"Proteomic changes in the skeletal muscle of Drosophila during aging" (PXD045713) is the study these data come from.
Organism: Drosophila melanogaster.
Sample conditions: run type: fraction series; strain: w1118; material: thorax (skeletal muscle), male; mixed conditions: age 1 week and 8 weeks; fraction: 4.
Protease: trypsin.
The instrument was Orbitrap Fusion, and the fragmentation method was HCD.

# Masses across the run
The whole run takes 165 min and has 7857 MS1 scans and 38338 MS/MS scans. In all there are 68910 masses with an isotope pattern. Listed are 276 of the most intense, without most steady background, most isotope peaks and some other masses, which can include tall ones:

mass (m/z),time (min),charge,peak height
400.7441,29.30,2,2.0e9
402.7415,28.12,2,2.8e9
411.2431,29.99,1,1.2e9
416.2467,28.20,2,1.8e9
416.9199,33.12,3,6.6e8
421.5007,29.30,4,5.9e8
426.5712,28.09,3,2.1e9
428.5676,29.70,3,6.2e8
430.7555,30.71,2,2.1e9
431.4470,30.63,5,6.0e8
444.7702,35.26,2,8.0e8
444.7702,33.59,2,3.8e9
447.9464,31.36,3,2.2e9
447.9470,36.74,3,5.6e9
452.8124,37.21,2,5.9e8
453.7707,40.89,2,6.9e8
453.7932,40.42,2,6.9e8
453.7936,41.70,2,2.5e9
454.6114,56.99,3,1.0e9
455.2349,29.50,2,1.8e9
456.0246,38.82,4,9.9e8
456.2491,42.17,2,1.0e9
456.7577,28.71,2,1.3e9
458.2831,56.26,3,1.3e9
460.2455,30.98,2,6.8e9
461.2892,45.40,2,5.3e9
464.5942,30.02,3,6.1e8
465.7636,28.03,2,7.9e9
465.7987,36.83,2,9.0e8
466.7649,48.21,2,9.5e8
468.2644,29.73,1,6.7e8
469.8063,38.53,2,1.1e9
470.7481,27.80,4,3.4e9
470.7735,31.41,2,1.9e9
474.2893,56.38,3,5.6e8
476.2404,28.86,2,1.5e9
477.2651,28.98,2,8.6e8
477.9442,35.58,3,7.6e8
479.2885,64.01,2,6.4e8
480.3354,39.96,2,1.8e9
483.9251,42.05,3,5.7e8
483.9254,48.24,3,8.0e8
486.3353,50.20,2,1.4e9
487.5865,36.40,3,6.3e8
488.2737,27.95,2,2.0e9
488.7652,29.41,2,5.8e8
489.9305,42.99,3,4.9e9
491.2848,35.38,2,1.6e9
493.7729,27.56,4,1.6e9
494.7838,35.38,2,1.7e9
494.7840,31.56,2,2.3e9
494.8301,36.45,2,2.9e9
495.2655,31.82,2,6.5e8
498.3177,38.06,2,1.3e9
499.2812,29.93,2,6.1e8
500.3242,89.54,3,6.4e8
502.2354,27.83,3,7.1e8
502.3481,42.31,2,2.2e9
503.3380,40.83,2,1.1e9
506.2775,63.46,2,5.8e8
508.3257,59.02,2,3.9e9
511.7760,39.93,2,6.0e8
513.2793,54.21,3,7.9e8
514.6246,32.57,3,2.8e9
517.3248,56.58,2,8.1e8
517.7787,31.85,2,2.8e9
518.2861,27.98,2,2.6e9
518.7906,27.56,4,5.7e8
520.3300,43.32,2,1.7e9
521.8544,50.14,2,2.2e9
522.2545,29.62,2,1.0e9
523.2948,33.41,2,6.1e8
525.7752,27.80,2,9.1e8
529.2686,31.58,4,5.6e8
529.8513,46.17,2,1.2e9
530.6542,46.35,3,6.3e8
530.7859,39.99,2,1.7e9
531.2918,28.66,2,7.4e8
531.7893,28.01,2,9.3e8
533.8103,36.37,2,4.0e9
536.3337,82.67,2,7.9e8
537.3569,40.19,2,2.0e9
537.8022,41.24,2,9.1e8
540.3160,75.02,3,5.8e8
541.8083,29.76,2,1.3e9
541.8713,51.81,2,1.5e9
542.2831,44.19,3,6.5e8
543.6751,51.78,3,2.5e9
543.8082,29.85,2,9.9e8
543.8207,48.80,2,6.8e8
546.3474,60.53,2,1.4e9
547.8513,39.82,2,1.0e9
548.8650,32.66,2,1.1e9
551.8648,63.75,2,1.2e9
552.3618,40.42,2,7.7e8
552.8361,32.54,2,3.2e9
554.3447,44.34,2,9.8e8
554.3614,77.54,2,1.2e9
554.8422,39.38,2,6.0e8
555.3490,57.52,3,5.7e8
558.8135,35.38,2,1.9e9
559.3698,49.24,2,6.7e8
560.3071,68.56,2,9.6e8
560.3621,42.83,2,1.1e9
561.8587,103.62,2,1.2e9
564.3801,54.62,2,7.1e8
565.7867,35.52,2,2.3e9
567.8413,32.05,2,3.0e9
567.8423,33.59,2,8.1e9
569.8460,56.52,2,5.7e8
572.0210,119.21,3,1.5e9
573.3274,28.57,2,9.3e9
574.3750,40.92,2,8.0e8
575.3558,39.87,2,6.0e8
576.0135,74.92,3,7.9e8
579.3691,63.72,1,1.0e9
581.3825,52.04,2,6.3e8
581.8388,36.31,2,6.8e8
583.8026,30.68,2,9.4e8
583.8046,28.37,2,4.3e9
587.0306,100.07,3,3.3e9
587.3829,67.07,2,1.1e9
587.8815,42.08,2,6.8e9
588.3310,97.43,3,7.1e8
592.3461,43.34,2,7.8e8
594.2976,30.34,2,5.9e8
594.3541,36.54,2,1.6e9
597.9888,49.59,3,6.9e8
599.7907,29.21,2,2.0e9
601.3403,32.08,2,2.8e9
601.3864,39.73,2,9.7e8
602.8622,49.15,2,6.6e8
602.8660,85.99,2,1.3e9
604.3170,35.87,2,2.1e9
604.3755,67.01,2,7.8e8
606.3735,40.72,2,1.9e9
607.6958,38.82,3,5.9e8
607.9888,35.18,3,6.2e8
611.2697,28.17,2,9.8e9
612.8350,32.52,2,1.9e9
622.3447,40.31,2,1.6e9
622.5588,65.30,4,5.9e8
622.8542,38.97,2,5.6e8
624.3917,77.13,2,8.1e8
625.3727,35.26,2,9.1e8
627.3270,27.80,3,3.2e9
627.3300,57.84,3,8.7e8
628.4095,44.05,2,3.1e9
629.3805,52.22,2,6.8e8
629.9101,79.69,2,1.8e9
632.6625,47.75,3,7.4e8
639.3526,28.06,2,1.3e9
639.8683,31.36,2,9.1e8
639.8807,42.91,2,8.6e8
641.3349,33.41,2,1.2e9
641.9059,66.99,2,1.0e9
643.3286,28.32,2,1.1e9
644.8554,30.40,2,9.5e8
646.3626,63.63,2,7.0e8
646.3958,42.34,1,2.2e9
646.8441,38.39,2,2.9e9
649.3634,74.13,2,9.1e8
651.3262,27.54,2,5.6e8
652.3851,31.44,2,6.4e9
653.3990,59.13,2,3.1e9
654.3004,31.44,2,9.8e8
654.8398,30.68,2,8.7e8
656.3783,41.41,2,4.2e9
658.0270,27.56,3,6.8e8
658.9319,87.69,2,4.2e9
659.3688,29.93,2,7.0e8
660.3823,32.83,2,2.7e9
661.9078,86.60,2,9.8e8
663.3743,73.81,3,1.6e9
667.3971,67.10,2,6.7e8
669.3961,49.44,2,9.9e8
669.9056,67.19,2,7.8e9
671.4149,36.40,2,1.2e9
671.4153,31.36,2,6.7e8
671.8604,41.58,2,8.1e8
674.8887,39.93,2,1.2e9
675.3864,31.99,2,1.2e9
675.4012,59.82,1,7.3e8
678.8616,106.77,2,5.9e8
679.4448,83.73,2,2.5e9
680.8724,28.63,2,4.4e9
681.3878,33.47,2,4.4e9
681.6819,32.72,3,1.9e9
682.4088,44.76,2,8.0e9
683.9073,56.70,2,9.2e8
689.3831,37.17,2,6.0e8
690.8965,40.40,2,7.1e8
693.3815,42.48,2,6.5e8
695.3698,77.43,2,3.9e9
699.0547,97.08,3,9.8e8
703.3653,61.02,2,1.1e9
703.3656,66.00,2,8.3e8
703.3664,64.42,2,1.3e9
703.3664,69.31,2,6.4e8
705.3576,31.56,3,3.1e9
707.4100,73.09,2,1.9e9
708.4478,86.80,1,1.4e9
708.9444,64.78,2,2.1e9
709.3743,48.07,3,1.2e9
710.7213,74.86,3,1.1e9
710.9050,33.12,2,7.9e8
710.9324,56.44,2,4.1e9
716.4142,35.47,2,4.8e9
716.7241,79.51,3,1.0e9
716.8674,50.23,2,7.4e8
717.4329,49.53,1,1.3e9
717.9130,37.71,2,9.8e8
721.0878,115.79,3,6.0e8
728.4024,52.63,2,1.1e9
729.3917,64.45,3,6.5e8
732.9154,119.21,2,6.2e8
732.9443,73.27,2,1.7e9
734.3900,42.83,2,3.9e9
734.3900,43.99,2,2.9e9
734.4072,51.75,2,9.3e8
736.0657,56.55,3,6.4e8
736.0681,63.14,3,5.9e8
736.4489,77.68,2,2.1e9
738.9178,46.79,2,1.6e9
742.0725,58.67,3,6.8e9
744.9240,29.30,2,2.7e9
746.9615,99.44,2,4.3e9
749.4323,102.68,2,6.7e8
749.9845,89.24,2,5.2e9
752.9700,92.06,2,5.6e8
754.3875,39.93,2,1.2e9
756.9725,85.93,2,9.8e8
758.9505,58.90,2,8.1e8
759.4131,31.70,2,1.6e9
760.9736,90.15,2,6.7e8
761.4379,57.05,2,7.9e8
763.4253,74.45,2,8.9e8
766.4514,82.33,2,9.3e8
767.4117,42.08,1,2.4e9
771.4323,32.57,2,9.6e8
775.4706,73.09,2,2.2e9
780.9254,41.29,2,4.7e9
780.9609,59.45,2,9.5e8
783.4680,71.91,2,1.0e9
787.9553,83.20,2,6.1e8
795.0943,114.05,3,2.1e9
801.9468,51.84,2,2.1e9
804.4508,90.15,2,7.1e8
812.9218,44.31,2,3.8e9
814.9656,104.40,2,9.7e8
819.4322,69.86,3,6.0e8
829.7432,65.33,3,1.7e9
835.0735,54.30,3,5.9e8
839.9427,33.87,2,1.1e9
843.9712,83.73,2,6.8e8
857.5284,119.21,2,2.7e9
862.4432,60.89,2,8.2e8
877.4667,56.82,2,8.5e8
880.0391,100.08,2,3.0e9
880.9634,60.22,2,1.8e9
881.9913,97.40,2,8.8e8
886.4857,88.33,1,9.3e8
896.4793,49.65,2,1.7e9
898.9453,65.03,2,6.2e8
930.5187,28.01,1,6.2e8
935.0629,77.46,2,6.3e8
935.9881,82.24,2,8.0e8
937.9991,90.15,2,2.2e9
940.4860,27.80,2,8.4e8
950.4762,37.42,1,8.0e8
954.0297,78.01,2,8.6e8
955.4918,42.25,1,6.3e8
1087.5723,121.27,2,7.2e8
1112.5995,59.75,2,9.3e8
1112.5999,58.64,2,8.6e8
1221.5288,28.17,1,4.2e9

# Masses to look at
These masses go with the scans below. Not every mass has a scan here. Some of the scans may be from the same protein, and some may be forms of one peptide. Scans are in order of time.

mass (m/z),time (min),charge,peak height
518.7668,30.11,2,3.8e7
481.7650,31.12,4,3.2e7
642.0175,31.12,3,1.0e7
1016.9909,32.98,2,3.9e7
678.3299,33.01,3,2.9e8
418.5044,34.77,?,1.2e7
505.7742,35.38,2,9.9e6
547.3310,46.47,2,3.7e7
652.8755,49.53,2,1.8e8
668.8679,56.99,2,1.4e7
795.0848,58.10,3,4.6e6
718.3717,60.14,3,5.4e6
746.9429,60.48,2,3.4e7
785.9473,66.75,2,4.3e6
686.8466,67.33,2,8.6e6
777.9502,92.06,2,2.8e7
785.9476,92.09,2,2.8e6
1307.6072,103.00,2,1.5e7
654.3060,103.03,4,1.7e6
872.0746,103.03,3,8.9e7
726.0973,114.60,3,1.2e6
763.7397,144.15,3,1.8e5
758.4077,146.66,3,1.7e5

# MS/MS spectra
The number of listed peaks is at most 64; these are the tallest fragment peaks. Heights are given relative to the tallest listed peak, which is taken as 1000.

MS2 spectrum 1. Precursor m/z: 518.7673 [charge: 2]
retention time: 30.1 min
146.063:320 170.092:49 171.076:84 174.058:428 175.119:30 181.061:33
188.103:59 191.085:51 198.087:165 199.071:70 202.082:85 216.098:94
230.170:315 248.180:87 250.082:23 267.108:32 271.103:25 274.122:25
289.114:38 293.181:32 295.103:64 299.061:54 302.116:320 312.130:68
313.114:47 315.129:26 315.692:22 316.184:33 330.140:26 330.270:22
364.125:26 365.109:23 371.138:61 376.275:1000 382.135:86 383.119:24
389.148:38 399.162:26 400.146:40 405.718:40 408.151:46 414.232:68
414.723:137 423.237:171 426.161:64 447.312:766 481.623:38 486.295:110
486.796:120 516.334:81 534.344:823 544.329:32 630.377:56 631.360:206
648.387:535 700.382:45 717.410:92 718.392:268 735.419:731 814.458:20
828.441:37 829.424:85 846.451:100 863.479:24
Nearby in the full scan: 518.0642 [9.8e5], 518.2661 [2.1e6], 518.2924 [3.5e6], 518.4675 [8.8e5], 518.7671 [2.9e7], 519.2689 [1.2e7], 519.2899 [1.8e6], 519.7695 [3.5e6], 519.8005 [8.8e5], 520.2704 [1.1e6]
Matched peaks: y1+ at 376.275 | y2+ at 447.312 | y3+ at 534.344 | y4+ at 648.387 | y5+ at 735.419 | y6+ at 863.479 | b1+ at 174.058 | b2+ at 302.116 | b3+ at 389.148 | y3-H2O+ at 516.334 | y4-H2O+ at 630.377 | y4-NH3+ at 631.360 | y4-H2O++ at 315.692 | y4-NH3++ at 316.184 | y5-H2O+ at 717.410 | y5-NH3+ at 718.392 | y6-NH3+ at 846.451 | y6-H2O++ at 423.237 | b3-H2O+ at 371.138 | a1+ at 146.063 | a2+ at 274.122 | QS-CO internal at 188.103 | QS-H2O internal at 198.087 | SN internal at 202.082 | QS internal at 216.098 | SNS-H2O internal at 271.103 | SNS internal at 289.114 | QSN-H2O internal at 312.130 | QSN internal at 330.140 | whole tag at 230.170
Putative peptide: (ac)-MQSNSAK(tmt) (prob. 0.99)
Protein: Kazachoc, isoform G (kcc, A0A0B4LGD3)

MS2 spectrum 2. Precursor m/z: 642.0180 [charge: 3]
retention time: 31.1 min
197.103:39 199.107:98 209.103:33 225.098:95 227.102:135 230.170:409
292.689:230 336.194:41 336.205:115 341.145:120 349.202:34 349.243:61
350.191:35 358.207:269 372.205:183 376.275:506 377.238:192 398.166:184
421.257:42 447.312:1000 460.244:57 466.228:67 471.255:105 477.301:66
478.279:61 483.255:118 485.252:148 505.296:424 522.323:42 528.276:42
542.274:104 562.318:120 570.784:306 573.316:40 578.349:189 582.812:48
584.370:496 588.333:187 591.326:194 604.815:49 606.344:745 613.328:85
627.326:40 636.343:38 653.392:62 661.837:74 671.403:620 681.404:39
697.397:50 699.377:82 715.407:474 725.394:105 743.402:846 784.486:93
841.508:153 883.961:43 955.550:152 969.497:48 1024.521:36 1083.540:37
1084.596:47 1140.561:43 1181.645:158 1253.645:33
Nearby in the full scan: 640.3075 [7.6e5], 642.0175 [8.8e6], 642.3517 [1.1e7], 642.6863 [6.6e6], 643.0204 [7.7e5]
Matched peaks: y1+ at 376.275 | y2+ at 447.312 | y3+ at 584.370 | y3++ at 292.689 | y4+ at 671.403 | y4++ at 336.205 | y5+ at 784.486 | y6+ at 841.508 | y6++ at 421.257 | y7+ at 955.550 | y7++ at 478.279 | y8+ at 1084.596 | y9+ at 1181.645 | y9++ at 591.326 | b1+ at 377.238 | b2+ at 505.296 | b3+ at 606.344 | b4+ at 743.402 | b4++ at 372.205 | b6+ at 969.497 | b6++ at 485.252 | b7+ at 1083.540 | b7++ at 542.274 | b8+ at 1140.561 | b8++ at 570.784 | b9+ at 1253.645 | b9++ at 627.326 | y4-H2O+ at 653.392 | y9-NH3++ at 582.812 | b3-H2O+ at 588.333 | b4-H2O+ at 725.394 | b10-H2O++ at 661.837 | a1+ at 349.243 | a2+ at 477.301 | a3+ at 578.349 | a4+ at 715.407 | precursor-NH3+++ at 636.343 | SH-CO internal at 197.103 | PE-CO internal at 199.107 | HA internal at 209.103 | SH internal at 225.098 | PE internal at 227.102 | PEN internal at 341.145 | PENG internal at 398.166 | whole tag at 230.170
Putative peptide: (tmt)-FQTHPENGLSHAK(tmt) (prob. 0.99)
Protein: Sodium/potassium-transporting ATPase subunit alpha (Atpalpha, P13607)

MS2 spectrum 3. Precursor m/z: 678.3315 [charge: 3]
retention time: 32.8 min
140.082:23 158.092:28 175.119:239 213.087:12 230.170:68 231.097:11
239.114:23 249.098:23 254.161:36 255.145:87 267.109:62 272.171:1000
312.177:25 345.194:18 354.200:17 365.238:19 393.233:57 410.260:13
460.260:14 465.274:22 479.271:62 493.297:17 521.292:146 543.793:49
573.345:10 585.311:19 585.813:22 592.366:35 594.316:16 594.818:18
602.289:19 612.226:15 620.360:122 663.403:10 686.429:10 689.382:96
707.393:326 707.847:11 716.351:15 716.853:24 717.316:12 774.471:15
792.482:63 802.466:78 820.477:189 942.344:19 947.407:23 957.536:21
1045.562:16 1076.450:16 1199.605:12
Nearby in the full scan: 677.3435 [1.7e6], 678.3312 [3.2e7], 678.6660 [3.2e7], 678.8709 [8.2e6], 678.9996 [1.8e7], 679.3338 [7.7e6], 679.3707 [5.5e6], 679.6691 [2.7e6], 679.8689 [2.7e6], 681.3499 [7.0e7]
Matched peaks: y1+ at 175.119 | y2+ at 272.171 | y5+ at 602.289 | y6+ at 717.316 | y8+ at 947.407 | y9+ at 1076.450 | b1+ at 393.233 | b2+ at 521.292 | b3+ at 620.360 | b4+ at 707.393 | b5+ at 820.477 | b6+ at 957.536 | b6++ at 479.271 | b7++ at 543.793 | b8++ at 594.316 | b10++ at 716.351 | y1-NH3+ at 158.092 | y2-H2O+ at 254.161 | y2-NH3+ at 255.145 | b4-H2O+ at 689.382 | b5-H2O+ at 802.466 | b8-H2O++ at 585.311 | a1+ at 365.238 | a2+ at 493.297 | a3+ at 592.366 | a5+ at 792.482 | DP internal at 213.087 | ET internal at 231.097 | HE-CO internal at 239.114 | HE-H2O internal at 249.098 | HE internal at 267.109 | whole tag at 230.170 | b8-H2O++ isotope at 585.813 | b8++ isotope at 594.818 | b10++ isotope at 716.853
Putative peptide: (tmt)-YQVSIHETEDTNDPR (prob. 0.99)
Protein: Sodium/potassium-transporting ATPase subunit alpha (Atpalpha, P13607)

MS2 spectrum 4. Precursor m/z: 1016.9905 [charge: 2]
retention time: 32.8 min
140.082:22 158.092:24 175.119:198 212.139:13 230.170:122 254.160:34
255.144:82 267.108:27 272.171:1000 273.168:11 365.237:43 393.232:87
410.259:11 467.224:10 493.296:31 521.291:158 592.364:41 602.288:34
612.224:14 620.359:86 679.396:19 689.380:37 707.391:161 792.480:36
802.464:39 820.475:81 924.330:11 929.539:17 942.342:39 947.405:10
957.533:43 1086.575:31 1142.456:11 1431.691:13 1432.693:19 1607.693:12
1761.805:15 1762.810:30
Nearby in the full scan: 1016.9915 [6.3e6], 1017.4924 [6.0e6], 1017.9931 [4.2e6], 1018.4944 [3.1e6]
The same neutral mass as scan 3, at another charge and at about the same time. The peaks in common include that scan's b3+, b4+, b5+, b6+, y1+, y2+, y5+ and y8+.
Matched peaks: y1+ at 175.119 | y2+ at 272.171 | y5+ at 602.288 | y8+ at 947.405 | b1+ at 393.232 | b2+ at 521.291 | b3+ at 620.359 | b4+ at 707.391 | b5+ at 820.475 | b6+ at 957.533 | b7+ at 1086.575 | b10+ at 1431.691 | b13+ at 1761.805 | y1-NH3+ at 158.092 | y2-H2O+ at 254.160 | y2-NH3+ at 255.144 | b4-H2O+ at 689.380 | b5-H2O+ at 802.464 | a1+ at 365.237 | a2+ at 493.296 | a3+ at 592.364 | a4+ at 679.396 | a5+ at 792.480 | a6+ at 929.539 | HE internal at 267.108 | SIHE internal at 467.224 | whole tag at 230.170 | b10+ isotope at 1432.693 | b13+ isotope at 1762.810
Putative peptide: (tmt)-YQVSIHETEDTNDPR (prob. 0.99)
Protein: Sodium/potassium-transporting ATPase subunit alpha (Atpalpha, P13607)

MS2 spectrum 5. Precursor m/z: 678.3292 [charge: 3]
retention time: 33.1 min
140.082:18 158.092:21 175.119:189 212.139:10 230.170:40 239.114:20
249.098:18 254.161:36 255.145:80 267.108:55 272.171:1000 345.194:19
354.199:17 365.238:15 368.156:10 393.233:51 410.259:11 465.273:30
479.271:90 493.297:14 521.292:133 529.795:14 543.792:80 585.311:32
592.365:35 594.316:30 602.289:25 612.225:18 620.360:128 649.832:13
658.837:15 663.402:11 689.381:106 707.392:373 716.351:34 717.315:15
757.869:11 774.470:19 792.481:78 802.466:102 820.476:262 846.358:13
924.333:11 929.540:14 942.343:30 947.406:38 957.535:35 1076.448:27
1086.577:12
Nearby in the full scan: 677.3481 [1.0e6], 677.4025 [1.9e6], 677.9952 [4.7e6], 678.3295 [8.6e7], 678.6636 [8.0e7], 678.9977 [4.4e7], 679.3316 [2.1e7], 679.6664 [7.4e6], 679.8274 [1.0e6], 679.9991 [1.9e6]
The same neutral mass as scan 4, in a different charge state and at about the same time. Recurring here: that scan's b4+, b5+, b6+, b7+, y1+, y2+, y5+ and y8+.
Matched peaks: y1+ at 175.119 | y2+ at 272.171 | y5+ at 602.289 | y6+ at 717.315 | y7+ at 846.358 | y8+ at 947.406 | y9+ at 1076.448 | b1+ at 393.233 | b2+ at 521.292 | b3+ at 620.360 | b4+ at 707.392 | b5+ at 820.476 | b6+ at 957.535 | b6++ at 479.271 | b7+ at 1086.577 | b7++ at 543.792 | b8++ at 594.316 | b9++ at 658.837 | b10++ at 716.351 | y1-NH3+ at 158.092 | y2-H2O+ at 254.161 | y2-NH3+ at 255.145 | b4-H2O+ at 689.381 | b5-H2O+ at 802.466 | b8-H2O++ at 585.311 | b9-H2O++ at 649.832 | b11-H2O++ at 757.869 | a1+ at 365.238 | a2+ at 493.297 | a3+ at 592.365 | a5+ at 792.481 | a6+ at 929.540 | HE-CO internal at 239.114 | HE-H2O internal at 249.098 | HE internal at 267.108 | HET internal at 368.156 | whole tag at 230.170
Putative peptide: (tmt)-YQVSIHETEDTNDPR (prob. 0.99)
Protein: Sodium/potassium-transporting ATPase subunit alpha (Atpalpha, P13607)

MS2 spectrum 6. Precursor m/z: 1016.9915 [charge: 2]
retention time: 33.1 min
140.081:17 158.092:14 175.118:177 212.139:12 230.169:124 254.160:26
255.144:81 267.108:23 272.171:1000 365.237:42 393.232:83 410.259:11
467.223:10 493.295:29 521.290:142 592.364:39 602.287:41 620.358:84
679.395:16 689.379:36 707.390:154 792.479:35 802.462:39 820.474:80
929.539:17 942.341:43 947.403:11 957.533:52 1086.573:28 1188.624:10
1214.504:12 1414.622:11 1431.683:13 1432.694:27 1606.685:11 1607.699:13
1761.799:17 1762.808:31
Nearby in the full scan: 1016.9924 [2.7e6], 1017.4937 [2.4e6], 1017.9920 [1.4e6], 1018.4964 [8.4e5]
The same precursor as scan 4 and at about the same time. Shared peaks include scan 4's b6+, b7+, b10+, b13+, y1+, y2+, y5+ and y8+.
Matched peaks: y1+ at 175.118 | y2+ at 272.171 | y5+ at 602.287 | y8+ at 947.403 | b1+ at 393.232 | b2+ at 521.290 | b3+ at 620.358 | b4+ at 707.390 | b5+ at 820.474 | b6+ at 957.533 | b7+ at 1086.573 | b10+ at 1431.683 | b13+ at 1761.799 | y1-NH3+ at 158.092 | y2-H2O+ at 254.160 | y2-NH3+ at 255.144 | b4-H2O+ at 689.379 | b5-H2O+ at 802.462 | a1+ at 365.237 | a2+ at 493.295 | a3+ at 592.364 | a4+ at 679.395 | a5+ at 792.479 | a6+ at 929.539 | HE internal at 267.108 | SIHE internal at 467.223 | whole tag at 230.169 | b13+ isotope at 1762.808
Putative peptide: (tmt)-YQVSIHETEDTNDPR (prob. 0.99)
Protein: Sodium/potassium-transporting ATPase subunit alpha (Atpalpha, P13607)

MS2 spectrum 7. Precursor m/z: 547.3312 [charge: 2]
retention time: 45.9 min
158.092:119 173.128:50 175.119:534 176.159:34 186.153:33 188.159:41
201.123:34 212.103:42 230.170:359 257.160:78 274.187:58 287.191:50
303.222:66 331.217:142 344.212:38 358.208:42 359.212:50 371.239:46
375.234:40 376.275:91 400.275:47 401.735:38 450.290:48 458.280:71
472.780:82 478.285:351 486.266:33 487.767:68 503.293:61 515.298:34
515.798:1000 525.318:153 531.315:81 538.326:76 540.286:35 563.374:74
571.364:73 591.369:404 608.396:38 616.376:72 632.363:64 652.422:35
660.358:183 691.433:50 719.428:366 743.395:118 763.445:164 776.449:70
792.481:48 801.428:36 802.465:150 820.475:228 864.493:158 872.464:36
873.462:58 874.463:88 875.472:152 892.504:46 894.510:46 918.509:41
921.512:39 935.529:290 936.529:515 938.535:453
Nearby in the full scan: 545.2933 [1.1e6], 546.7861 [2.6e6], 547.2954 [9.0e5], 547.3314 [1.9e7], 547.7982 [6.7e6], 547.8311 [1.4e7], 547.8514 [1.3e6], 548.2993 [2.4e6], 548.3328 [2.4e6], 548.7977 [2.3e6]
Matched peaks: y1+ at 175.119 | y2+ at 274.187 | y3+ at 375.234 | y4+ at 503.293 | y5+ at 616.376 | y6+ at 763.445 | b1+ at 331.217 | b2+ at 478.285 | b3+ at 591.369 | b4+ at 719.428 | b5+ at 820.475 | y1-NH3+ at 158.092 | y2-NH3+ at 257.160 | y3-NH3+ at 358.208 | y4-NH3+ at 486.266 | b5-H2O+ at 802.465 | a1+ at 303.222 | a2+ at 450.290 | a3+ at 563.374 | a4+ at 691.433 | a5+ at 792.481 | precursor-H2O++ at 538.326 | whole tag at 230.170
Putative peptide: (tmt)-TFIQTVR (prob. 0.99)
Protein: Kazachoc, isoform G (kcc, A0A0B4LGD3)

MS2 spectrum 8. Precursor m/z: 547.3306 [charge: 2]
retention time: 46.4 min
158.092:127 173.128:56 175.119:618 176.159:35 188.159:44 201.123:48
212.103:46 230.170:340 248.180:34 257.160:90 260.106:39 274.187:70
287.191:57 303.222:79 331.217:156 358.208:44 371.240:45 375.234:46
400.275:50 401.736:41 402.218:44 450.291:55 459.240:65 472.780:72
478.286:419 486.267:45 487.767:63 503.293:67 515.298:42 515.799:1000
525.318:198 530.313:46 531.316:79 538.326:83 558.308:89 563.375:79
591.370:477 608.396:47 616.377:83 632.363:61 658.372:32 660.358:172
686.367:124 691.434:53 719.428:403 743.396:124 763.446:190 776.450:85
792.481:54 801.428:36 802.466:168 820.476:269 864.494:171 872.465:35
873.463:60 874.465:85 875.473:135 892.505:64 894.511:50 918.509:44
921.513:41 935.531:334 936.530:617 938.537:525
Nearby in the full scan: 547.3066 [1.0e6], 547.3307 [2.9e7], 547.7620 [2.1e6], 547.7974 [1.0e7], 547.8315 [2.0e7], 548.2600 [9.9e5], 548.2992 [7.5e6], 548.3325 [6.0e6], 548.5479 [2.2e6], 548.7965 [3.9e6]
The same precursor as scan 7. Shared peaks include that scan's b4+, b5+, y1+, y2+, y3+, y4+, y5+ and y6+.
Matched peaks: y1+ at 175.119 | y2+ at 274.187 | y3+ at 375.234 | y4+ at 503.293 | y5+ at 616.377 | y6+ at 763.446 | b1+ at 331.217 | b2+ at 478.286 | b3+ at 591.370 | b4+ at 719.428 | b5+ at 820.476 | y1-NH3+ at 158.092 | y2-NH3+ at 257.160 | y3-NH3+ at 358.208 | y4-NH3+ at 486.267 | b5-H2O+ at 802.466 | a1+ at 303.222 | a2+ at 450.291 | a3+ at 563.375 | a4+ at 691.434 | a5+ at 792.481 | precursor-H2O++ at 538.326 | whole tag at 230.170
Putative peptide: (tmt)-TFIQTVR (prob. 0.99)
Protein: Kazachoc, isoform G (kcc, A0A0B4LGD3)

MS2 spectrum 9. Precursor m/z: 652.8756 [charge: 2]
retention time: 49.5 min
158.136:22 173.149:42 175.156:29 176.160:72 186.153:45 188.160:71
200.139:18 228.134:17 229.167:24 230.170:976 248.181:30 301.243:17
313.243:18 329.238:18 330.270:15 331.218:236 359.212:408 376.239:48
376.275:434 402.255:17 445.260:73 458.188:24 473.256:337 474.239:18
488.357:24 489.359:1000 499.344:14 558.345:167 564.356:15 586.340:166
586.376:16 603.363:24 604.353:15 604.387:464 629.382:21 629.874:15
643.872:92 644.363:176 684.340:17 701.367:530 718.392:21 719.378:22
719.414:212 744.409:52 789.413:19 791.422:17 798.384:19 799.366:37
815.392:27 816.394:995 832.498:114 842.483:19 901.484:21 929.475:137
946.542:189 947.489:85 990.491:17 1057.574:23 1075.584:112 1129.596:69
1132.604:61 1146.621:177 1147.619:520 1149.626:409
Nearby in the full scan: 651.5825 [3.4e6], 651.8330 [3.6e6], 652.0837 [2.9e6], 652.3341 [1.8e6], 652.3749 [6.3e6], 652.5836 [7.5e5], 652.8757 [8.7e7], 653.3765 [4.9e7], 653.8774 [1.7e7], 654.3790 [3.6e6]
Matched peaks: y1+ at 376.275 | y2+ at 489.359 | y3+ at 604.387 | y4+ at 719.414 | y5+ at 832.498 | y6+ at 946.542 | b1+ at 359.212 | b2+ at 473.256 | b3+ at 586.340 | b4+ at 701.367 | b5+ at 816.394 | b6+ at 929.475 | y3-H2O+ at 586.376 | b4-NH3+ at 684.340 | b5-H2O+ at 798.384 | b5-NH3+ at 799.366 | a1+ at 331.218 | a2+ at 445.260 | a3+ at 558.345 | a6+ at 901.484 | precursor-H2O++ at 643.872 | precursor-NH3++ at 644.363 | NL-CO internal at 200.139 | NL internal at 228.134 | NLDD internal at 458.188 | whole tag at 230.170
Putative peptide: (tmt)-ENLDDLK(tmt) (prob. 0.99)
Protein: Sodium/potassium-transporting ATPase subunit alpha (Atpalpha, P13607)

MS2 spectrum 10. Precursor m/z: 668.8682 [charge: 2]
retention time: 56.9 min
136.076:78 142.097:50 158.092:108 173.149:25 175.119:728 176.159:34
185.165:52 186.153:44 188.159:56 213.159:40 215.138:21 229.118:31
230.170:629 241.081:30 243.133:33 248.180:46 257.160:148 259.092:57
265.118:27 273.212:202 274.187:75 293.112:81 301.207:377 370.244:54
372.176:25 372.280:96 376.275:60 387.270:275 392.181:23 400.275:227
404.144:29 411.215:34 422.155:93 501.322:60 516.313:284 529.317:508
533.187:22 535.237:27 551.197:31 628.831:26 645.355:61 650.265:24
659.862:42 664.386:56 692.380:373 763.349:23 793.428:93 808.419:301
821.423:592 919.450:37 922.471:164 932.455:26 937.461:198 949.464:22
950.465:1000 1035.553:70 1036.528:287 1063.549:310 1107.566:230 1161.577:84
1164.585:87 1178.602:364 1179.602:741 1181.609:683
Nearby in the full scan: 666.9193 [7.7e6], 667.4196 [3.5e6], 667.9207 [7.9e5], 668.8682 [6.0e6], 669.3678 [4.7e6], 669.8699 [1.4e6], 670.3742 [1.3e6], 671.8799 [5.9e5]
Matched peaks: y1+ at 175.119 | y2+ at 274.187 | y3+ at 387.270 | y4+ at 516.313 | y5+ at 645.355 | y6+ at 808.419 | y7+ at 937.461 | y8+ at 1036.528 | b1+ at 301.207 | b2+ at 400.275 | b3+ at 529.317 | b4+ at 692.380 | b5+ at 821.423 | b6+ at 950.465 | b7+ at 1063.549 | y1-NH3+ at 158.092 | y2-NH3+ at 257.160 | y3-NH3+ at 370.244 | y7-H2O+ at 919.450 | b6-H2O+ at 932.455 | a1+ at 273.212 | a2+ at 372.280 | a3+ at 501.322 | a4+ at 664.386 | a5+ at 793.428 | a6+ at 922.471 | a7+ at 1035.553 | precursor-H2O++ at 659.862 | LV-CO internal at 185.165 | LV internal at 213.159 | EL-CO internal at 215.138 | VE internal at 229.118 | EE-H2O internal at 241.081 | EL internal at 243.133 | EE internal at 259.092 | EY-CO internal at 265.118 | EY internal at 293.112 | EEL internal at 372.176 | VEY internal at 392.181 | EYE-H2O internal at 404.144 | EYE internal at 422.155 | YEEL internal at 535.237 | EYEE internal at 551.197 | Y immonium at 136.076 | whole tag at 230.170
Putative peptide: (tmt)-AVEYEELVR (prob. 0.99)
Protein: Uncharacterized protein, isoform B (Dmel\CG7408, Q9VVM1)

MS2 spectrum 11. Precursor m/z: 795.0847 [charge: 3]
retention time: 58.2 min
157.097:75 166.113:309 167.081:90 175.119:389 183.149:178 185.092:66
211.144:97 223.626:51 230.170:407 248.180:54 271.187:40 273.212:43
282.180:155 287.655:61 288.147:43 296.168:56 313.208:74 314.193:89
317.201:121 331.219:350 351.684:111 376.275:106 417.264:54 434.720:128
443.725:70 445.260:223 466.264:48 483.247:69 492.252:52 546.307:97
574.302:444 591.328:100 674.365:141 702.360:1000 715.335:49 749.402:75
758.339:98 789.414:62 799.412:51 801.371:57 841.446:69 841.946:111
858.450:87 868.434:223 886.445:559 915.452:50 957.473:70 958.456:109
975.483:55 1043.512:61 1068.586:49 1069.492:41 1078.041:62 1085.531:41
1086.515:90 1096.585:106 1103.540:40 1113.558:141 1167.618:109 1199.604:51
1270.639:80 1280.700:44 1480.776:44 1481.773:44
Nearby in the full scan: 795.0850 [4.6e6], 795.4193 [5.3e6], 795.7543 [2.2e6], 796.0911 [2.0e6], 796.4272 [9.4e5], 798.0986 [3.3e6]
Matched peaks: y1+ at 175.119 | y2+ at 331.219 | y2++ at 166.113 | y3++ at 223.626 | y4++ at 288.147 | y8+ at 975.483 | y9+ at 1103.540 | y13++ at 749.402 | y15++ at 841.446 | b1+ at 317.201 | b2+ at 445.260 | b3+ at 574.302 | b4+ at 702.360 | b5+ at 799.412 | b6+ at 886.445 | b8+ at 1096.585 | b9+ at 1167.618 | b10+ at 1280.700 | y2-H2O+ at 313.208 | y2-NH3+ at 314.193 | y6-NH3+ at 758.339 | y8-H2O+ at 957.473 | y8-NH3+ at 958.456 | y9-H2O+ at 1085.531 | y9-NH3+ at 1086.515 | y10-NH3+ at 1199.604 | y11-NH3+ at 1270.639 | y13-NH3+ at 1480.776 | b6-H2O+ at 868.434 | a2+ at 417.264 | a3+ at 546.307 | a4+ at 674.365 | a6+ at 858.450 | a8+ at 1068.586 | precursor-NH3+++ at 789.414 | PS-CO internal at 157.097 | PS-H2O internal at 167.081 | PI-CO internal at 183.149 | PS internal at 185.092 | PI internal at 211.144 | PIA internal at 282.180 | PSPIA internal at 466.264 | whole tag at 230.170 | y15++ isotope at 841.946 | y13-NH3+ isotope at 1481.773
Putative peptide: (tmt)-SQEQPSPIALQSIAEEDRR (prob. 0.99)
Protein: Formin 3, isoform B (form3, A8JNM1)

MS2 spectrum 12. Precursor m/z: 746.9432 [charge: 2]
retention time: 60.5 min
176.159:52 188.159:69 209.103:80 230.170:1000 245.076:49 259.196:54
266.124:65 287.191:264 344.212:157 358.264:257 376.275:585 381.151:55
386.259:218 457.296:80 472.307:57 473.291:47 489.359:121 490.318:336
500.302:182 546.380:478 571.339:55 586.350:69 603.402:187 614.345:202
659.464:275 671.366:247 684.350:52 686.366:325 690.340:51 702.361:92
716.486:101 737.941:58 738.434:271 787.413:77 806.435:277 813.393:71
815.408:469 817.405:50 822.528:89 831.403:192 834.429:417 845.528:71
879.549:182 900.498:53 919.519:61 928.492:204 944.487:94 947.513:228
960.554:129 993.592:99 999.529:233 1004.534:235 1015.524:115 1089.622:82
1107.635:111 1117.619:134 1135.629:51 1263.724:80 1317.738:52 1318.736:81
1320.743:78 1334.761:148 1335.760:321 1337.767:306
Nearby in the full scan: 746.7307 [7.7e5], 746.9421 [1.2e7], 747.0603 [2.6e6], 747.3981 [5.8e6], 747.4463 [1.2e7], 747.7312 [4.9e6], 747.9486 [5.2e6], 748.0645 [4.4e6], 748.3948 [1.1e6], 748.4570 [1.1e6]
Matched peaks: y1+ at 376.275 | y2+ at 489.359 | y3+ at 546.380 | y4+ at 659.464 | y5+ at 822.528 | y6+ at 879.549 | y7+ at 993.592 | y8+ at 1107.635 | b1+ at 287.191 | b2+ at 386.259 | b3+ at 500.302 | b4+ at 614.345 | b5+ at 671.366 | b6+ at 834.429 | b7+ at 947.513 | b8+ at 1004.534 | b9+ at 1117.619 | b6-NH3+ at 817.405 | a1+ at 259.196 | a2+ at 358.264 | a3+ at 472.307 | a4+ at 586.350 | a6+ at 806.435 | a7+ at 919.519 | a9+ at 1089.622 | precursor-H2O++ at 737.941 | precursor-NH3++ at 738.434 | whole tag at 230.170
Putative peptide: (tmt)-GVNNGYLGLK(tmt) (prob. 0.99)
Protein: Acyl-coenzyme A oxidase 1 (Acox1, Q7KML2)

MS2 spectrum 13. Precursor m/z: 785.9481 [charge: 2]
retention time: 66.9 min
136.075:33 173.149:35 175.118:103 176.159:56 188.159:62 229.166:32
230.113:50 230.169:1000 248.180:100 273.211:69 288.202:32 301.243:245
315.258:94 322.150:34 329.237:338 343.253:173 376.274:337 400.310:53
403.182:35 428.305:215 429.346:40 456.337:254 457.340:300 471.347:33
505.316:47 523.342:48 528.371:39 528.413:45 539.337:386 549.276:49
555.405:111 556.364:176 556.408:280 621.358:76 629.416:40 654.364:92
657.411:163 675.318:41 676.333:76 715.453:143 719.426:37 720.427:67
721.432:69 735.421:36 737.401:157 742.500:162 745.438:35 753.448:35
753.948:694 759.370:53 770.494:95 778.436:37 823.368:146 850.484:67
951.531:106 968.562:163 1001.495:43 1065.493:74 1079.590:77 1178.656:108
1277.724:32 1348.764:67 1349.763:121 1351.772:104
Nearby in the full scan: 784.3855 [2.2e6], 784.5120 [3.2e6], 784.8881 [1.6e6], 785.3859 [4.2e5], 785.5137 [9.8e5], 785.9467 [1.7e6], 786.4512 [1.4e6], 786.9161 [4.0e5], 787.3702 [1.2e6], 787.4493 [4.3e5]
Matched peaks: y1+ at 376.274 | y2+ at 539.337 | y3+ at 654.364 | b1+ at 329.237 | b2+ at 428.305 | b3+ at 556.364 | b4+ at 657.411 | b5+ at 770.494 | y4-CH4SO+ at 737.401 | y5-CH4SO+ at 850.484 | y6-CH4SO+ at 951.531 | y7-CH4SO+ at 1079.590 | y8-CH4SO+ at 1178.656 | b7-CH4SO+ at 968.562 | a1+ at 301.243 | a2+ at 400.310 | a3+ at 528.371 | a4+ at 629.416 | a5+ at 742.500 | precursor-CH4SO++ at 753.948 | Y immonium at 136.075 | whole tag at 230.169
Putative peptide: (tmt)-VVQTIM(ox)DYK(tmt) (prob. 0.99)
Protein: Kazachoc, isoform G (kcc, A0A0B4LGD3)

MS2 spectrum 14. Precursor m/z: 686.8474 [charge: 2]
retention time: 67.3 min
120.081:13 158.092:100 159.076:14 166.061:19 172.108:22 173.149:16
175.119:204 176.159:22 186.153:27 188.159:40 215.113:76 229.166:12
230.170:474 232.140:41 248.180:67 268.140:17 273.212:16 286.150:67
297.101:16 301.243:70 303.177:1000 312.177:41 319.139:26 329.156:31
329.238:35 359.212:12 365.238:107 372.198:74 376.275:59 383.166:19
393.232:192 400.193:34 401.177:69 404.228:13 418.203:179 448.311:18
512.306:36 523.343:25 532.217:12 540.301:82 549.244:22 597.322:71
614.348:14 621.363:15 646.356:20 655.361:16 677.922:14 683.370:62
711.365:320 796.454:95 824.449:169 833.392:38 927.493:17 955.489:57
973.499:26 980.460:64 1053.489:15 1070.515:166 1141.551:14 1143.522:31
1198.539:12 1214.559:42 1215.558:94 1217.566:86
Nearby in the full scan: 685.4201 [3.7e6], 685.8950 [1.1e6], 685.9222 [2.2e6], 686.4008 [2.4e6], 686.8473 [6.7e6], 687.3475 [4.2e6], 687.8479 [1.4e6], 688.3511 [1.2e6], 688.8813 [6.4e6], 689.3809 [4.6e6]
Matched peaks: y1+ at 175.119 | y2+ at 232.140 | y3+ at 303.177 | y4+ at 418.203 | y5+ at 549.244 | y8+ at 833.392 | y9+ at 980.460 | b1+ at 393.232 | b2+ at 540.301 | b3+ at 597.322 | b4+ at 711.365 | b5+ at 824.449 | b6+ at 955.489 | b7+ at 1070.515 | b8+ at 1141.551 | y1-NH3+ at 158.092 | y2-NH3+ at 215.113 | y3-NH3+ at 286.150 | y4-H2O+ at 400.193 | y4-NH3+ at 401.177 | y5-NH3+ at 532.217 | b7-NH3+ at 1053.489 | a1+ at 365.238 | a2+ at 512.306 | a4+ at 683.370 | a5+ at 796.454 | a6+ at 927.493 | FGN internal at 319.139 | F immonium at 120.081 | whole tag at 230.170
Putative peptide: (tmt)-YFGNLMDAGR (prob. 0.99)
Protein: Phosphoglucomutase 1 (Pgm1, Q9VUY9)

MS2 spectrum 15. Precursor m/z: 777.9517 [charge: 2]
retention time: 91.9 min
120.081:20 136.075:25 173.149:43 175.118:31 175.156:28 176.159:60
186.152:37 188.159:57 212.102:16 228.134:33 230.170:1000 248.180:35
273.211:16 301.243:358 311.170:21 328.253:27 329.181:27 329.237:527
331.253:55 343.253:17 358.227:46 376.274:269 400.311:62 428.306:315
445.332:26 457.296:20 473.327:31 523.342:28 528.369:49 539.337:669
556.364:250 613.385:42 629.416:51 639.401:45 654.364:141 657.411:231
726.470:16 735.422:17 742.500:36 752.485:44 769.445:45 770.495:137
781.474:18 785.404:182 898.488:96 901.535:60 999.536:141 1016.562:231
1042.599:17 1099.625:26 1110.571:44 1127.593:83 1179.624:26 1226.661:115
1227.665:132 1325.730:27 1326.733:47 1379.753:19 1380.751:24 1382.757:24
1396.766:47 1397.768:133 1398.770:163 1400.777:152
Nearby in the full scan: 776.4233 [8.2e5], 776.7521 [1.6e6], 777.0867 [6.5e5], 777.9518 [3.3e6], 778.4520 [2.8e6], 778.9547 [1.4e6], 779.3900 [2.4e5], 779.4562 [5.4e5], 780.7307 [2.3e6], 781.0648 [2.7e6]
Relative to scan 13, the neutral mass is about 15.99 Da lighter. The peaks in common include that scan's b1+, b2+, b3+, b4+, b5+, y1+, y2+ and y3+.
Matched peaks: y1+ at 376.274 | y2+ at 539.337 | y3+ at 654.364 | y4+ at 785.404 | y5+ at 898.488 | y6+ at 999.536 | y7+ at 1127.593 | y8+ at 1226.661 | b1+ at 329.237 | b2+ at 428.306 | b3+ at 556.364 | b4+ at 657.411 | b5+ at 770.495 | b6+ at 901.535 | b7+ at 1016.562 | b8+ at 1179.624 | y7-NH3+ at 1110.571 | b4-H2O+ at 639.401 | b5-H2O+ at 752.485 | a1+ at 301.243 | a2+ at 400.311 | a3+ at 528.369 | a4+ at 629.416 | a5+ at 742.500 | VQ internal at 228.134 | VQT-H2O internal at 311.170 | VQT internal at 329.181 | Y immonium at 136.075 | whole tag at 230.170 | y8+ isotope at 1227.665
Putative peptide: (tmt)-VVQTIMDYK(tmt) (prob. 0.99)
Protein: Kazachoc, isoform G (kcc, A0A0B4LGD3)

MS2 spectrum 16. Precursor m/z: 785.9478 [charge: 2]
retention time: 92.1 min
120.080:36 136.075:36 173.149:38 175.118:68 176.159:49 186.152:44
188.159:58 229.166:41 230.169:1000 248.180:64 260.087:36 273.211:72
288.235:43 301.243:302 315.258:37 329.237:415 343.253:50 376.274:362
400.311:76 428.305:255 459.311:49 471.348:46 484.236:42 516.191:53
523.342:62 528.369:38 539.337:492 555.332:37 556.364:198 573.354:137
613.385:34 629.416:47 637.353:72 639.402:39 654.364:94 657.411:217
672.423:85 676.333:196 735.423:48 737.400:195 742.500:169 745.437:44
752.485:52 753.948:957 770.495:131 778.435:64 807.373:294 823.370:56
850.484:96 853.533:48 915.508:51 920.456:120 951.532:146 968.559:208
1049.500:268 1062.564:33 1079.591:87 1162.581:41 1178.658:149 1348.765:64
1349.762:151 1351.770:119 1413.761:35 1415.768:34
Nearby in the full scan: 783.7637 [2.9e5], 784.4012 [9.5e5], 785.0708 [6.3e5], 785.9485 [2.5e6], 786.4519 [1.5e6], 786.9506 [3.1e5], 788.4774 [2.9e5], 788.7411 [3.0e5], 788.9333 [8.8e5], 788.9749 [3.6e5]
The same precursor as scan 13, but 25 min later. The peaks in common include scan 13's b1+, b2+, b3+, b4+, b5+, y1+, y2+ and y3+.
Matched peaks: y1+ at 376.274 | y2+ at 539.337 | y3+ at 654.364 | b1+ at 329.237 | b2+ at 428.305 | b3+ at 556.364 | b4+ at 657.411 | b5+ at 770.495 | y4-CH4SO+ at 737.400 | y5-CH4SO+ at 850.484 | y6-CH4SO+ at 951.532 | y7-CH4SO+ at 1079.591 | y8-CH4SO+ at 1178.658 | b4-H2O+ at 639.402 | b5-H2O+ at 752.485 | b6-CH4SO+ at 853.533 | b7-CH4SO+ at 968.559 | a1+ at 301.243 | a2+ at 400.311 | a3+ at 528.369 | a4+ at 629.416 | a5+ at 742.500 | precursor-CH4SO++ at 753.948 | Y immonium at 136.075 | whole tag at 230.169
Putative peptide: (tmt)-VVQTIM(ox)DYK(tmt) (prob. 0.99)
Protein: Kazachoc, isoform G (kcc, A0A0B4LGD3)

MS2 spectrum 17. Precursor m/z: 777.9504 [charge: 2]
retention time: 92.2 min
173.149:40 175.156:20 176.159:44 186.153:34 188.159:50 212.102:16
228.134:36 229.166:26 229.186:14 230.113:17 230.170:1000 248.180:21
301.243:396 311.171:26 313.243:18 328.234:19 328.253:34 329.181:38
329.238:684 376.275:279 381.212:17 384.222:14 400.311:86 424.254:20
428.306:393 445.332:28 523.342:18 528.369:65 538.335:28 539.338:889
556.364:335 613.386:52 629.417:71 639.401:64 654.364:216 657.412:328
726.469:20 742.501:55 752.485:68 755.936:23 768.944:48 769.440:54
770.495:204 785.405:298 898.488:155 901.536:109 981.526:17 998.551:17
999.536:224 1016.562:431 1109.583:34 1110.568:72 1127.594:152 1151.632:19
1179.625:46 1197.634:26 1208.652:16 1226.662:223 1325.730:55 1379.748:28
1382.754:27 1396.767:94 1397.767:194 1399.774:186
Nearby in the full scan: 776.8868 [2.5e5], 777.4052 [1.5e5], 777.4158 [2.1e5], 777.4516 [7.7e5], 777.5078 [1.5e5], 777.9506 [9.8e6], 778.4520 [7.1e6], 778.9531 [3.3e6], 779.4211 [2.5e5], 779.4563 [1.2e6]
Same precursor as scan 15 and at about the same time. Recurring here: scan 15's y1+, y2+, y3+, y4+, y5+, y6+, y7+ and y8+.
Matched peaks: y1+ at 376.275 | y2+ at 539.338 | y3+ at 654.364 | y4+ at 785.405 | y5+ at 898.488 | y6+ at 999.536 | y7+ at 1127.594 | y8+ at 1226.662 | b1+ at 329.238 | b2+ at 428.306 | b3+ at 556.364 | b4+ at 657.412 | b5+ at 770.495 | b6+ at 901.536 | b7+ at 1016.562 | b8+ at 1179.625 | y6-H2O+ at 981.526 | y7-H2O+ at 1109.583 | y7-NH3+ at 1110.568 | y8-H2O+ at 1208.652 | b4-H2O+ at 639.401 | b5-H2O+ at 752.485 | b7-H2O+ at 998.551 | a1+ at 301.243 | a2+ at 400.311 | a3+ at 528.369 | a4+ at 629.417 | a5+ at 742.501 | a8+ at 1151.632 | precursor-H2O++ at 768.944 | precursor-NH3++ at 769.440 | QT-H2O internal at 212.102 | VQ internal at 228.134 | QT internal at 230.113 | VQT-H2O internal at 311.171 | VQT internal at 329.181 | whole tag at 230.170
Putative peptide: (tmt)-VVQTIMDYK(tmt) (prob. 0.99)
Protein: Kazachoc, isoform G (kcc, A0A0B4LGD3)

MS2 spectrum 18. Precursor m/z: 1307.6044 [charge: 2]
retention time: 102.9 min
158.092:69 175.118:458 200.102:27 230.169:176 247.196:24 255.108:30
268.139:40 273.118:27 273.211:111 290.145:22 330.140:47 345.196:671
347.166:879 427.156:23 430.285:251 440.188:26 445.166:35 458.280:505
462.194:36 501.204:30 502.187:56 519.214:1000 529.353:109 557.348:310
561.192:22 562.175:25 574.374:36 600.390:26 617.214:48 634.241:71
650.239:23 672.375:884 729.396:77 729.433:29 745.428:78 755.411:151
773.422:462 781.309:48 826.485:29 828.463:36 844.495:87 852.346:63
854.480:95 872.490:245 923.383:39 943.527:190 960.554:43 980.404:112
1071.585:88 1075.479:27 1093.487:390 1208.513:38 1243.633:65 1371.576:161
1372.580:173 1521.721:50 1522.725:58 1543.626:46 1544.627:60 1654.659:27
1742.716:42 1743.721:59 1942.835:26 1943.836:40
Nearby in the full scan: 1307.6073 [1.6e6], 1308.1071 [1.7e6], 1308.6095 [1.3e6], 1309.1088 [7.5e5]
Matched peaks: y1+ at 175.118 | y2+ at 290.145 | y3+ at 347.166 | y4+ at 462.194 | y5+ at 519.214 | y6+ at 634.241 | y7+ at 781.309 | y8+ at 852.346 | y9+ at 923.383 | y10+ at 980.404 | y11+ at 1093.487 | y12+ at 1208.513 | y13+ at 1371.576 | y15+ at 1543.626 | y17+ at 1742.716 | y19+ at 1942.835 | b1+ at 345.196 | b2+ at 458.280 | b3+ at 557.348 | b4+ at 672.375 | b5+ at 773.422 | b6+ at 872.490 | b7+ at 943.527 | b8+ at 1071.585 | b10+ at 1243.633 | b12+ at 1521.721 | y1-NH3+ at 158.092 | y2-NH3+ at 273.118 | y3-NH3+ at 330.140 | y4-NH3+ at 445.166 | y5-H2O+ at 501.204 | y5-NH3+ at 502.187 | y6-NH3+ at 617.214 | y11-H2O+ at 1075.479 | y16-NH3+ at 1654.659 | b5-H2O+ at 755.411 | b6-H2O+ at 854.480 | a2+ at 430.285 | a3+ at 529.353 | a5+ at 745.428 | a6+ at 844.495 | AQ internal at 200.102 | whole tag at 230.169 | y13+ isotope at 1372.580 | b12+ isotope at 1522.725 | y15+ isotope at 1544.627 | y17+ isotope at 1743.721 | y19+ isotope at 1943.836
Putative peptide: (tmt)-DLVDTVAQGDYDIGAAFDGDGDR (prob. 0.99)
Protein: Phosphoglucomutase 1 (Pgm1, Q9VUY9)

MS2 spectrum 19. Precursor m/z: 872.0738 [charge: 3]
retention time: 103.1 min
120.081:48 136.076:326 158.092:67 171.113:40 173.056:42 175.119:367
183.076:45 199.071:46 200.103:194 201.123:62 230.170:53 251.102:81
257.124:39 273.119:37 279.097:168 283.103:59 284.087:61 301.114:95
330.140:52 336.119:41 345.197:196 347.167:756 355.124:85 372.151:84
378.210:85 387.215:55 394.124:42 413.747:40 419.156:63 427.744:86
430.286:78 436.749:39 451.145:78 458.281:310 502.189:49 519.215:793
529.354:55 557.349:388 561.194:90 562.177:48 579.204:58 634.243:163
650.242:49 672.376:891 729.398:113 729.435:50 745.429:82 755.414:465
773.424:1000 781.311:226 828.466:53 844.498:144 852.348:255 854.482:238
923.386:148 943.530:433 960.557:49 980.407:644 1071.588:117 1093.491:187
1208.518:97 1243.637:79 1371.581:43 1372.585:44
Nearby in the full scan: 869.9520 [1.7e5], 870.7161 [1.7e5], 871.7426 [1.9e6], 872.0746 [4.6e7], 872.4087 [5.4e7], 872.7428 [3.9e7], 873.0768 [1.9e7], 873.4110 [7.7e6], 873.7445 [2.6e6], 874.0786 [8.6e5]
Same neutral mass as scan 18, at another charge and at about the same time. Recurring here: that scan's y6+, y7+, y8+, y9+, y10+, y11+, y12+ and y13+.
Matched peaks: y1+ at 175.119 | y3+ at 347.167 | y5+ at 519.215 | y6+ at 634.243 | y7+ at 781.311 | y8+ at 852.348 | y9+ at 923.386 | y10+ at 980.407 | y11+ at 1093.491 | y12+ at 1208.518 | y13+ at 1371.581 | b1+ at 345.197 | b2+ at 458.281 | b3+ at 557.349 | b4+ at 672.376 | b5+ at 773.424 | b7+ at 943.530 | b8+ at 1071.588 | b10+ at 1243.637 | y1-NH3+ at 158.092 | y2-NH3+ at 273.119 | y3-NH3+ at 330.140 | y5-NH3+ at 502.189 | b5-H2O+ at 755.414 | b6-H2O+ at 854.482 | a2+ at 430.286 | a3+ at 529.354 | a5+ at 745.429 | VA internal at 171.113 | GD internal at 173.056 | AQ internal at 200.103 | TV internal at 201.123 | DY-CO internal at 251.102 | AQG internal at 257.124 | DY internal at 279.097 | QGD internal at 301.114 | GDY internal at 336.119 | AQGD internal at 372.151 | DYD internal at 394.124 | GDYD internal at 451.145 | F immonium at 120.081 | Y immonium at 136.076 | whole tag at 230.170 | y13+ isotope at 1372.585
Putative peptide: (tmt)-DLVDTVAQGDYDIGAAFDGDGDR (prob. 0.99)
Protein: Phosphoglucomutase 1 (Pgm1, Q9VUY9)

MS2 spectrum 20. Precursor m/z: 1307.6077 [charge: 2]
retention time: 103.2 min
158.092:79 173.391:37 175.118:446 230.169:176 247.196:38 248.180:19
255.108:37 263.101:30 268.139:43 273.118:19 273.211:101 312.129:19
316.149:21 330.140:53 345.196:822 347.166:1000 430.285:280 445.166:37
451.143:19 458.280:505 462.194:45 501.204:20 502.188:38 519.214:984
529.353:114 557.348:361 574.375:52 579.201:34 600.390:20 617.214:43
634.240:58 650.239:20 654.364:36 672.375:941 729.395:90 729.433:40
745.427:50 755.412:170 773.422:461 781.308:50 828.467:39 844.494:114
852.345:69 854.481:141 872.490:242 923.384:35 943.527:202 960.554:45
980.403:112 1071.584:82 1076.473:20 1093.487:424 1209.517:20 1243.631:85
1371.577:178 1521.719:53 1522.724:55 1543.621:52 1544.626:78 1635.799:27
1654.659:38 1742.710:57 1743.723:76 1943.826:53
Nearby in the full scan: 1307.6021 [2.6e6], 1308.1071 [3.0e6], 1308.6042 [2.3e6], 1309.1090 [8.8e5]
Same neutral mass as scan 19, in a different charge state and at about the same time. Shared peaks include scan 19's y5+, y6+, y7+, y8+, y9+, y10+, y11+ and y13+.
Matched peaks: y1+ at 175.118 | y3+ at 347.166 | y4+ at 462.194 | y5+ at 519.214 | y6+ at 634.240 | y7+ at 781.308 | y8+ at 852.345 | y9+ at 923.384 | y10+ at 980.403 | y11+ at 1093.487 | y13+ at 1371.577 | y15+ at 1543.621 | y17+ at 1742.710 | b1+ at 345.196 | b2+ at 458.280 | b3+ at 557.348 | b4+ at 672.375 | b5+ at 773.422 | b6+ at 872.490 | b7+ at 943.527 | b8+ at 1071.584 | b10+ at 1243.631 | b12+ at 1521.719 | y1-NH3+ at 158.092 | y2-NH3+ at 273.118 | y3-NH3+ at 330.140 | y4-NH3+ at 445.166 | y5-H2O+ at 501.204 | y5-NH3+ at 502.188 | y6-NH3+ at 617.214 | y16-NH3+ at 1654.659 | b4-H2O+ at 654.364 | b5-H2O+ at 755.412 | b6-H2O+ at 854.481 | a2+ at 430.285 | a3+ at 529.353 | a5+ at 745.427 | a6+ at 844.494 | FD internal at 263.101 | VDT internal at 316.149 | GDYD internal at 451.143 | whole tag at 230.169 | b12+ isotope at 1522.724 | y15+ isotope at 1544.626 | y17+ isotope at 1743.723
Putative peptide: (tmt)-DLVDTVAQGDYDIGAAFDGDGDR (prob. 0.99)
Protein: Phosphoglucomutase 1 (Pgm1, Q9VUY9)

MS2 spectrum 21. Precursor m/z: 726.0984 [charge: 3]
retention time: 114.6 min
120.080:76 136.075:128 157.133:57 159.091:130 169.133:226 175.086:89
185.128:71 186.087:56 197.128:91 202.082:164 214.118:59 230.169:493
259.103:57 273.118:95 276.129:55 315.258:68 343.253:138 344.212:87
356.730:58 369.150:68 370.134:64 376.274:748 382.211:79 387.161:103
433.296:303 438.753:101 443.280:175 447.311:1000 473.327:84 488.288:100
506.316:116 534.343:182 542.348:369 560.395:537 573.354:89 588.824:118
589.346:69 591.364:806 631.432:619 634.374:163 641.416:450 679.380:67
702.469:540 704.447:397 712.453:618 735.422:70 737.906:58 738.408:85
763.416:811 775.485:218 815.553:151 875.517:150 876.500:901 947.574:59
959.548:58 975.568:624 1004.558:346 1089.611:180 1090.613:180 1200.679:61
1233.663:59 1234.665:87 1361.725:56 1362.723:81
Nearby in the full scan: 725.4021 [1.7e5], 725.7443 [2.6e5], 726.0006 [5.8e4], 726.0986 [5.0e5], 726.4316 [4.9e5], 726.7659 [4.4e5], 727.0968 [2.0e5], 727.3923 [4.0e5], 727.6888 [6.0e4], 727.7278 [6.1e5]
Matched peaks: y1+ at 376.274 | y2+ at 447.311 | y3+ at 560.395 | y4+ at 631.432 | y5+ at 702.469 | y6+ at 815.553 | b1+ at 343.253 | b2+ at 506.316 | b3+ at 634.374 | b4+ at 763.416 | b5+ at 876.500 | b6+ at 975.568 | b7+ at 1089.611 | b9+ at 1233.663 | b10+ at 1361.725 | a1+ at 315.258 | a4+ at 735.422 | a6+ at 947.574 | LA-CO internal at 157.133 | LA internal at 185.128 | GQ internal at 186.087 | NS internal at 202.082 | VN internal at 214.118 | NSG internal at 259.103 | SGQ internal at 273.118 | NSGQ internal at 387.161 | Y immonium at 136.075 | whole tag at 230.169 | b7+ isotope at 1090.613 | b9+ isotope at 1234.665 | b10+ isotope at 1362.723
Putative peptide: (tmt)-IYQELVNSGQLAAIAK(tmt) (prob. 0.99)
Protein: Bobby sox (bbx, O61348)

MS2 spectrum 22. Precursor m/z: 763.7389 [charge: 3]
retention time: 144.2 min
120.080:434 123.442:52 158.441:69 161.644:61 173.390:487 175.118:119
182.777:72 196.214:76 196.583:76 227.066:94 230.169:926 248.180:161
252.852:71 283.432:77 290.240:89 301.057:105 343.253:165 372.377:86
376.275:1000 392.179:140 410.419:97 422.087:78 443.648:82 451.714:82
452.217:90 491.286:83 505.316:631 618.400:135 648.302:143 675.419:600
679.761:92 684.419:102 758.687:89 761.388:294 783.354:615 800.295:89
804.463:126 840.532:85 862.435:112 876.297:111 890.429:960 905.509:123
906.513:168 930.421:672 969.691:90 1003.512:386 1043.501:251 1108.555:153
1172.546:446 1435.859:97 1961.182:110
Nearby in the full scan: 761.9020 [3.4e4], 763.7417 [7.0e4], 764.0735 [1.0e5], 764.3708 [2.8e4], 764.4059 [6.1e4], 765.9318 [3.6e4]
Matched peaks: y1+ at 376.275 | y2+ at 505.316 | y3+ at 618.400 | y4+ at 675.419 | y5+ at 804.463 | y6+ at 905.509 | b4+ at 783.354 | b5+ at 930.421 | b6+ at 1043.501 | b7+ at 1172.546 | b7-CH4SO+ at 1108.555 | F immonium at 120.080 | whole tag at 230.169
Putative peptide: (tmt)-NYM(ox)EFLEVLTEGLEK(tmt) (prob. 0.99)
Protein: Kazachoc, isoform G (kcc, A0A0B4LGD3)

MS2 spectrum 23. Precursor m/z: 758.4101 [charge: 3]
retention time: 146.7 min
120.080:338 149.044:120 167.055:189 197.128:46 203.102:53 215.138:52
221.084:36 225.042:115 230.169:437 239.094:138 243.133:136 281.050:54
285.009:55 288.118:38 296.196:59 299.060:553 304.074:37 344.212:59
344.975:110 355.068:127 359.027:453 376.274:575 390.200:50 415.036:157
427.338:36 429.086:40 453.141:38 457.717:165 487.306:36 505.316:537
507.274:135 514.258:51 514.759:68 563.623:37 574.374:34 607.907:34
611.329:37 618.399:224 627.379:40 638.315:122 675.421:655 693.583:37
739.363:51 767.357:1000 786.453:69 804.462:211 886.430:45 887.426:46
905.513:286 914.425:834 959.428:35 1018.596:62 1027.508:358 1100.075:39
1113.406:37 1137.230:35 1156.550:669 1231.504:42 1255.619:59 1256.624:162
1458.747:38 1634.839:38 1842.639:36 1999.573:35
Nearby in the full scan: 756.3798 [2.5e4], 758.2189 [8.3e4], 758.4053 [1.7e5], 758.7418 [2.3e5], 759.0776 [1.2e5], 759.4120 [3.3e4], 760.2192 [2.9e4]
Compared with scan 22, this peptide measures about 15.99 Da lighter. The peaks in common include that scan's y1+, y2+, y3+, y4+, y5+ and y6+. Moved by the same mass: scan 22's b4+ to 767.357, b5+ to 914.425, b6+ to 1027.508, b7+ to 1156.550.
Matched peaks: y1+ at 376.274 | y2+ at 505.316 | y3+ at 618.399 | y4+ at 675.421 | y5+ at 804.462 | y6+ at 905.513 | y7+ at 1018.596 | b1+ at 344.212 | b2+ at 507.274 | b3+ at 638.315 | b4+ at 767.357 | b5+ at 914.425 | b6+ at 1027.508 | b7+ at 1156.550 | b8+ at 1255.619 | y2-H2O+ at 487.306 | y5-H2O+ at 786.453 | a4+ at 739.363 | a5+ at 886.430 | LT-H2O internal at 197.128 | LT internal at 215.138 | LE internal at 243.133 | TEG internal at 288.118 | EFL internal at 390.200 | F immonium at 120.080 | whole tag at 230.169 | a5+ isotope at 887.426
Putative peptide: (tmt)-NYMEFLEVLTEGLEK(tmt) (prob. 0.99)
Protein: Kazachoc, isoform G (kcc, A0A0B4LGD3)

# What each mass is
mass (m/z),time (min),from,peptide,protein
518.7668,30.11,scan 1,(ac)-MQSNSAK(tmt),kcc
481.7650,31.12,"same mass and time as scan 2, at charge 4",(tmt)-FQTHPENGLSHAK(tmt),Atpalpha
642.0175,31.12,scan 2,(tmt)-FQTHPENGLSHAK(tmt),Atpalpha
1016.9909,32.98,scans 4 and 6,(tmt)-YQVSIHETEDTNDPR,Atpalpha
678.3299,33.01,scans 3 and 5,(tmt)-YQVSIHETEDTNDPR,Atpalpha
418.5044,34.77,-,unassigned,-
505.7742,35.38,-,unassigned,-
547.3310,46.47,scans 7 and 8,(tmt)-TFIQTVR,kcc
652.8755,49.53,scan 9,(tmt)-ENLDDLK(tmt),Atpalpha
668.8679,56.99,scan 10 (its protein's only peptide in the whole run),(tmt)-AVEYEELVR,"Uncharacterized protein, isoform B (Q9VVM1) (rests on one peptide)"
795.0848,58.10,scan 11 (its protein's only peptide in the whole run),(tmt)-SQEQPSPIALQSIAEEDRR,form3 (rests on one peptide)
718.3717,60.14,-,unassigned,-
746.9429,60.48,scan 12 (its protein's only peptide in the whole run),(tmt)-GVNNGYLGLK(tmt),Acox1 (rests on one peptide)
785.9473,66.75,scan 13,(tmt)-VVQTIM(ox)DYK(tmt),kcc
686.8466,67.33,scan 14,(tmt)-YFGNLMDAGR,Pgm1
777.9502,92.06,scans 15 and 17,(tmt)-VVQTIMDYK(tmt),kcc
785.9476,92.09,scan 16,(tmt)-VVQTIM(ox)DYK(tmt),kcc
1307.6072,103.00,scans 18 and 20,(tmt)-DLVDTVAQGDYDIGAAFDGDGDR,Pgm1
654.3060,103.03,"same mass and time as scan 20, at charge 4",(tmt)-DLVDTVAQGDYDIGAAFDGDGDR,Pgm1
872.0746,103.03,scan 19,(tmt)-DLVDTVAQGDYDIGAAFDGDGDR,Pgm1
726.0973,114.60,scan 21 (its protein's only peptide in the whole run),(tmt)-IYQELVNSGQLAAIAK(tmt),bbx (rests on one peptide)
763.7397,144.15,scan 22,(tmt)-NYM(ox)EFLEVLTEGLEK(tmt),kcc
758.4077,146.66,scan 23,(tmt)-NYMEFLEVLTEGLEK(tmt),kcc

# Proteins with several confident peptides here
- Scans 1, 7, 8, 13, 15, 16, 17, 22 and 23: 4 peptides of Kazachoc, isoform G (kcc, A0A0B4LGD3). These scans cover residues 1-7, 769-775, 907-915 and 1047-1061 of its 1077 residues.
- Scans 2, 3, 4, 5, 6 and 9: 3 peptides of Sodium/potassium-transporting ATPase subunit alpha (Atpalpha, P13607). These scans cover residues 48-54, 73-85 and 506-520 of its 1041 residues.
- Scans 14, 18, 19 and 20: 2 peptides of Phosphoglucomutase 1 (Pgm1, Q9VUY9). These scans cover residues 271-293 and 361-370 of its 560 residues.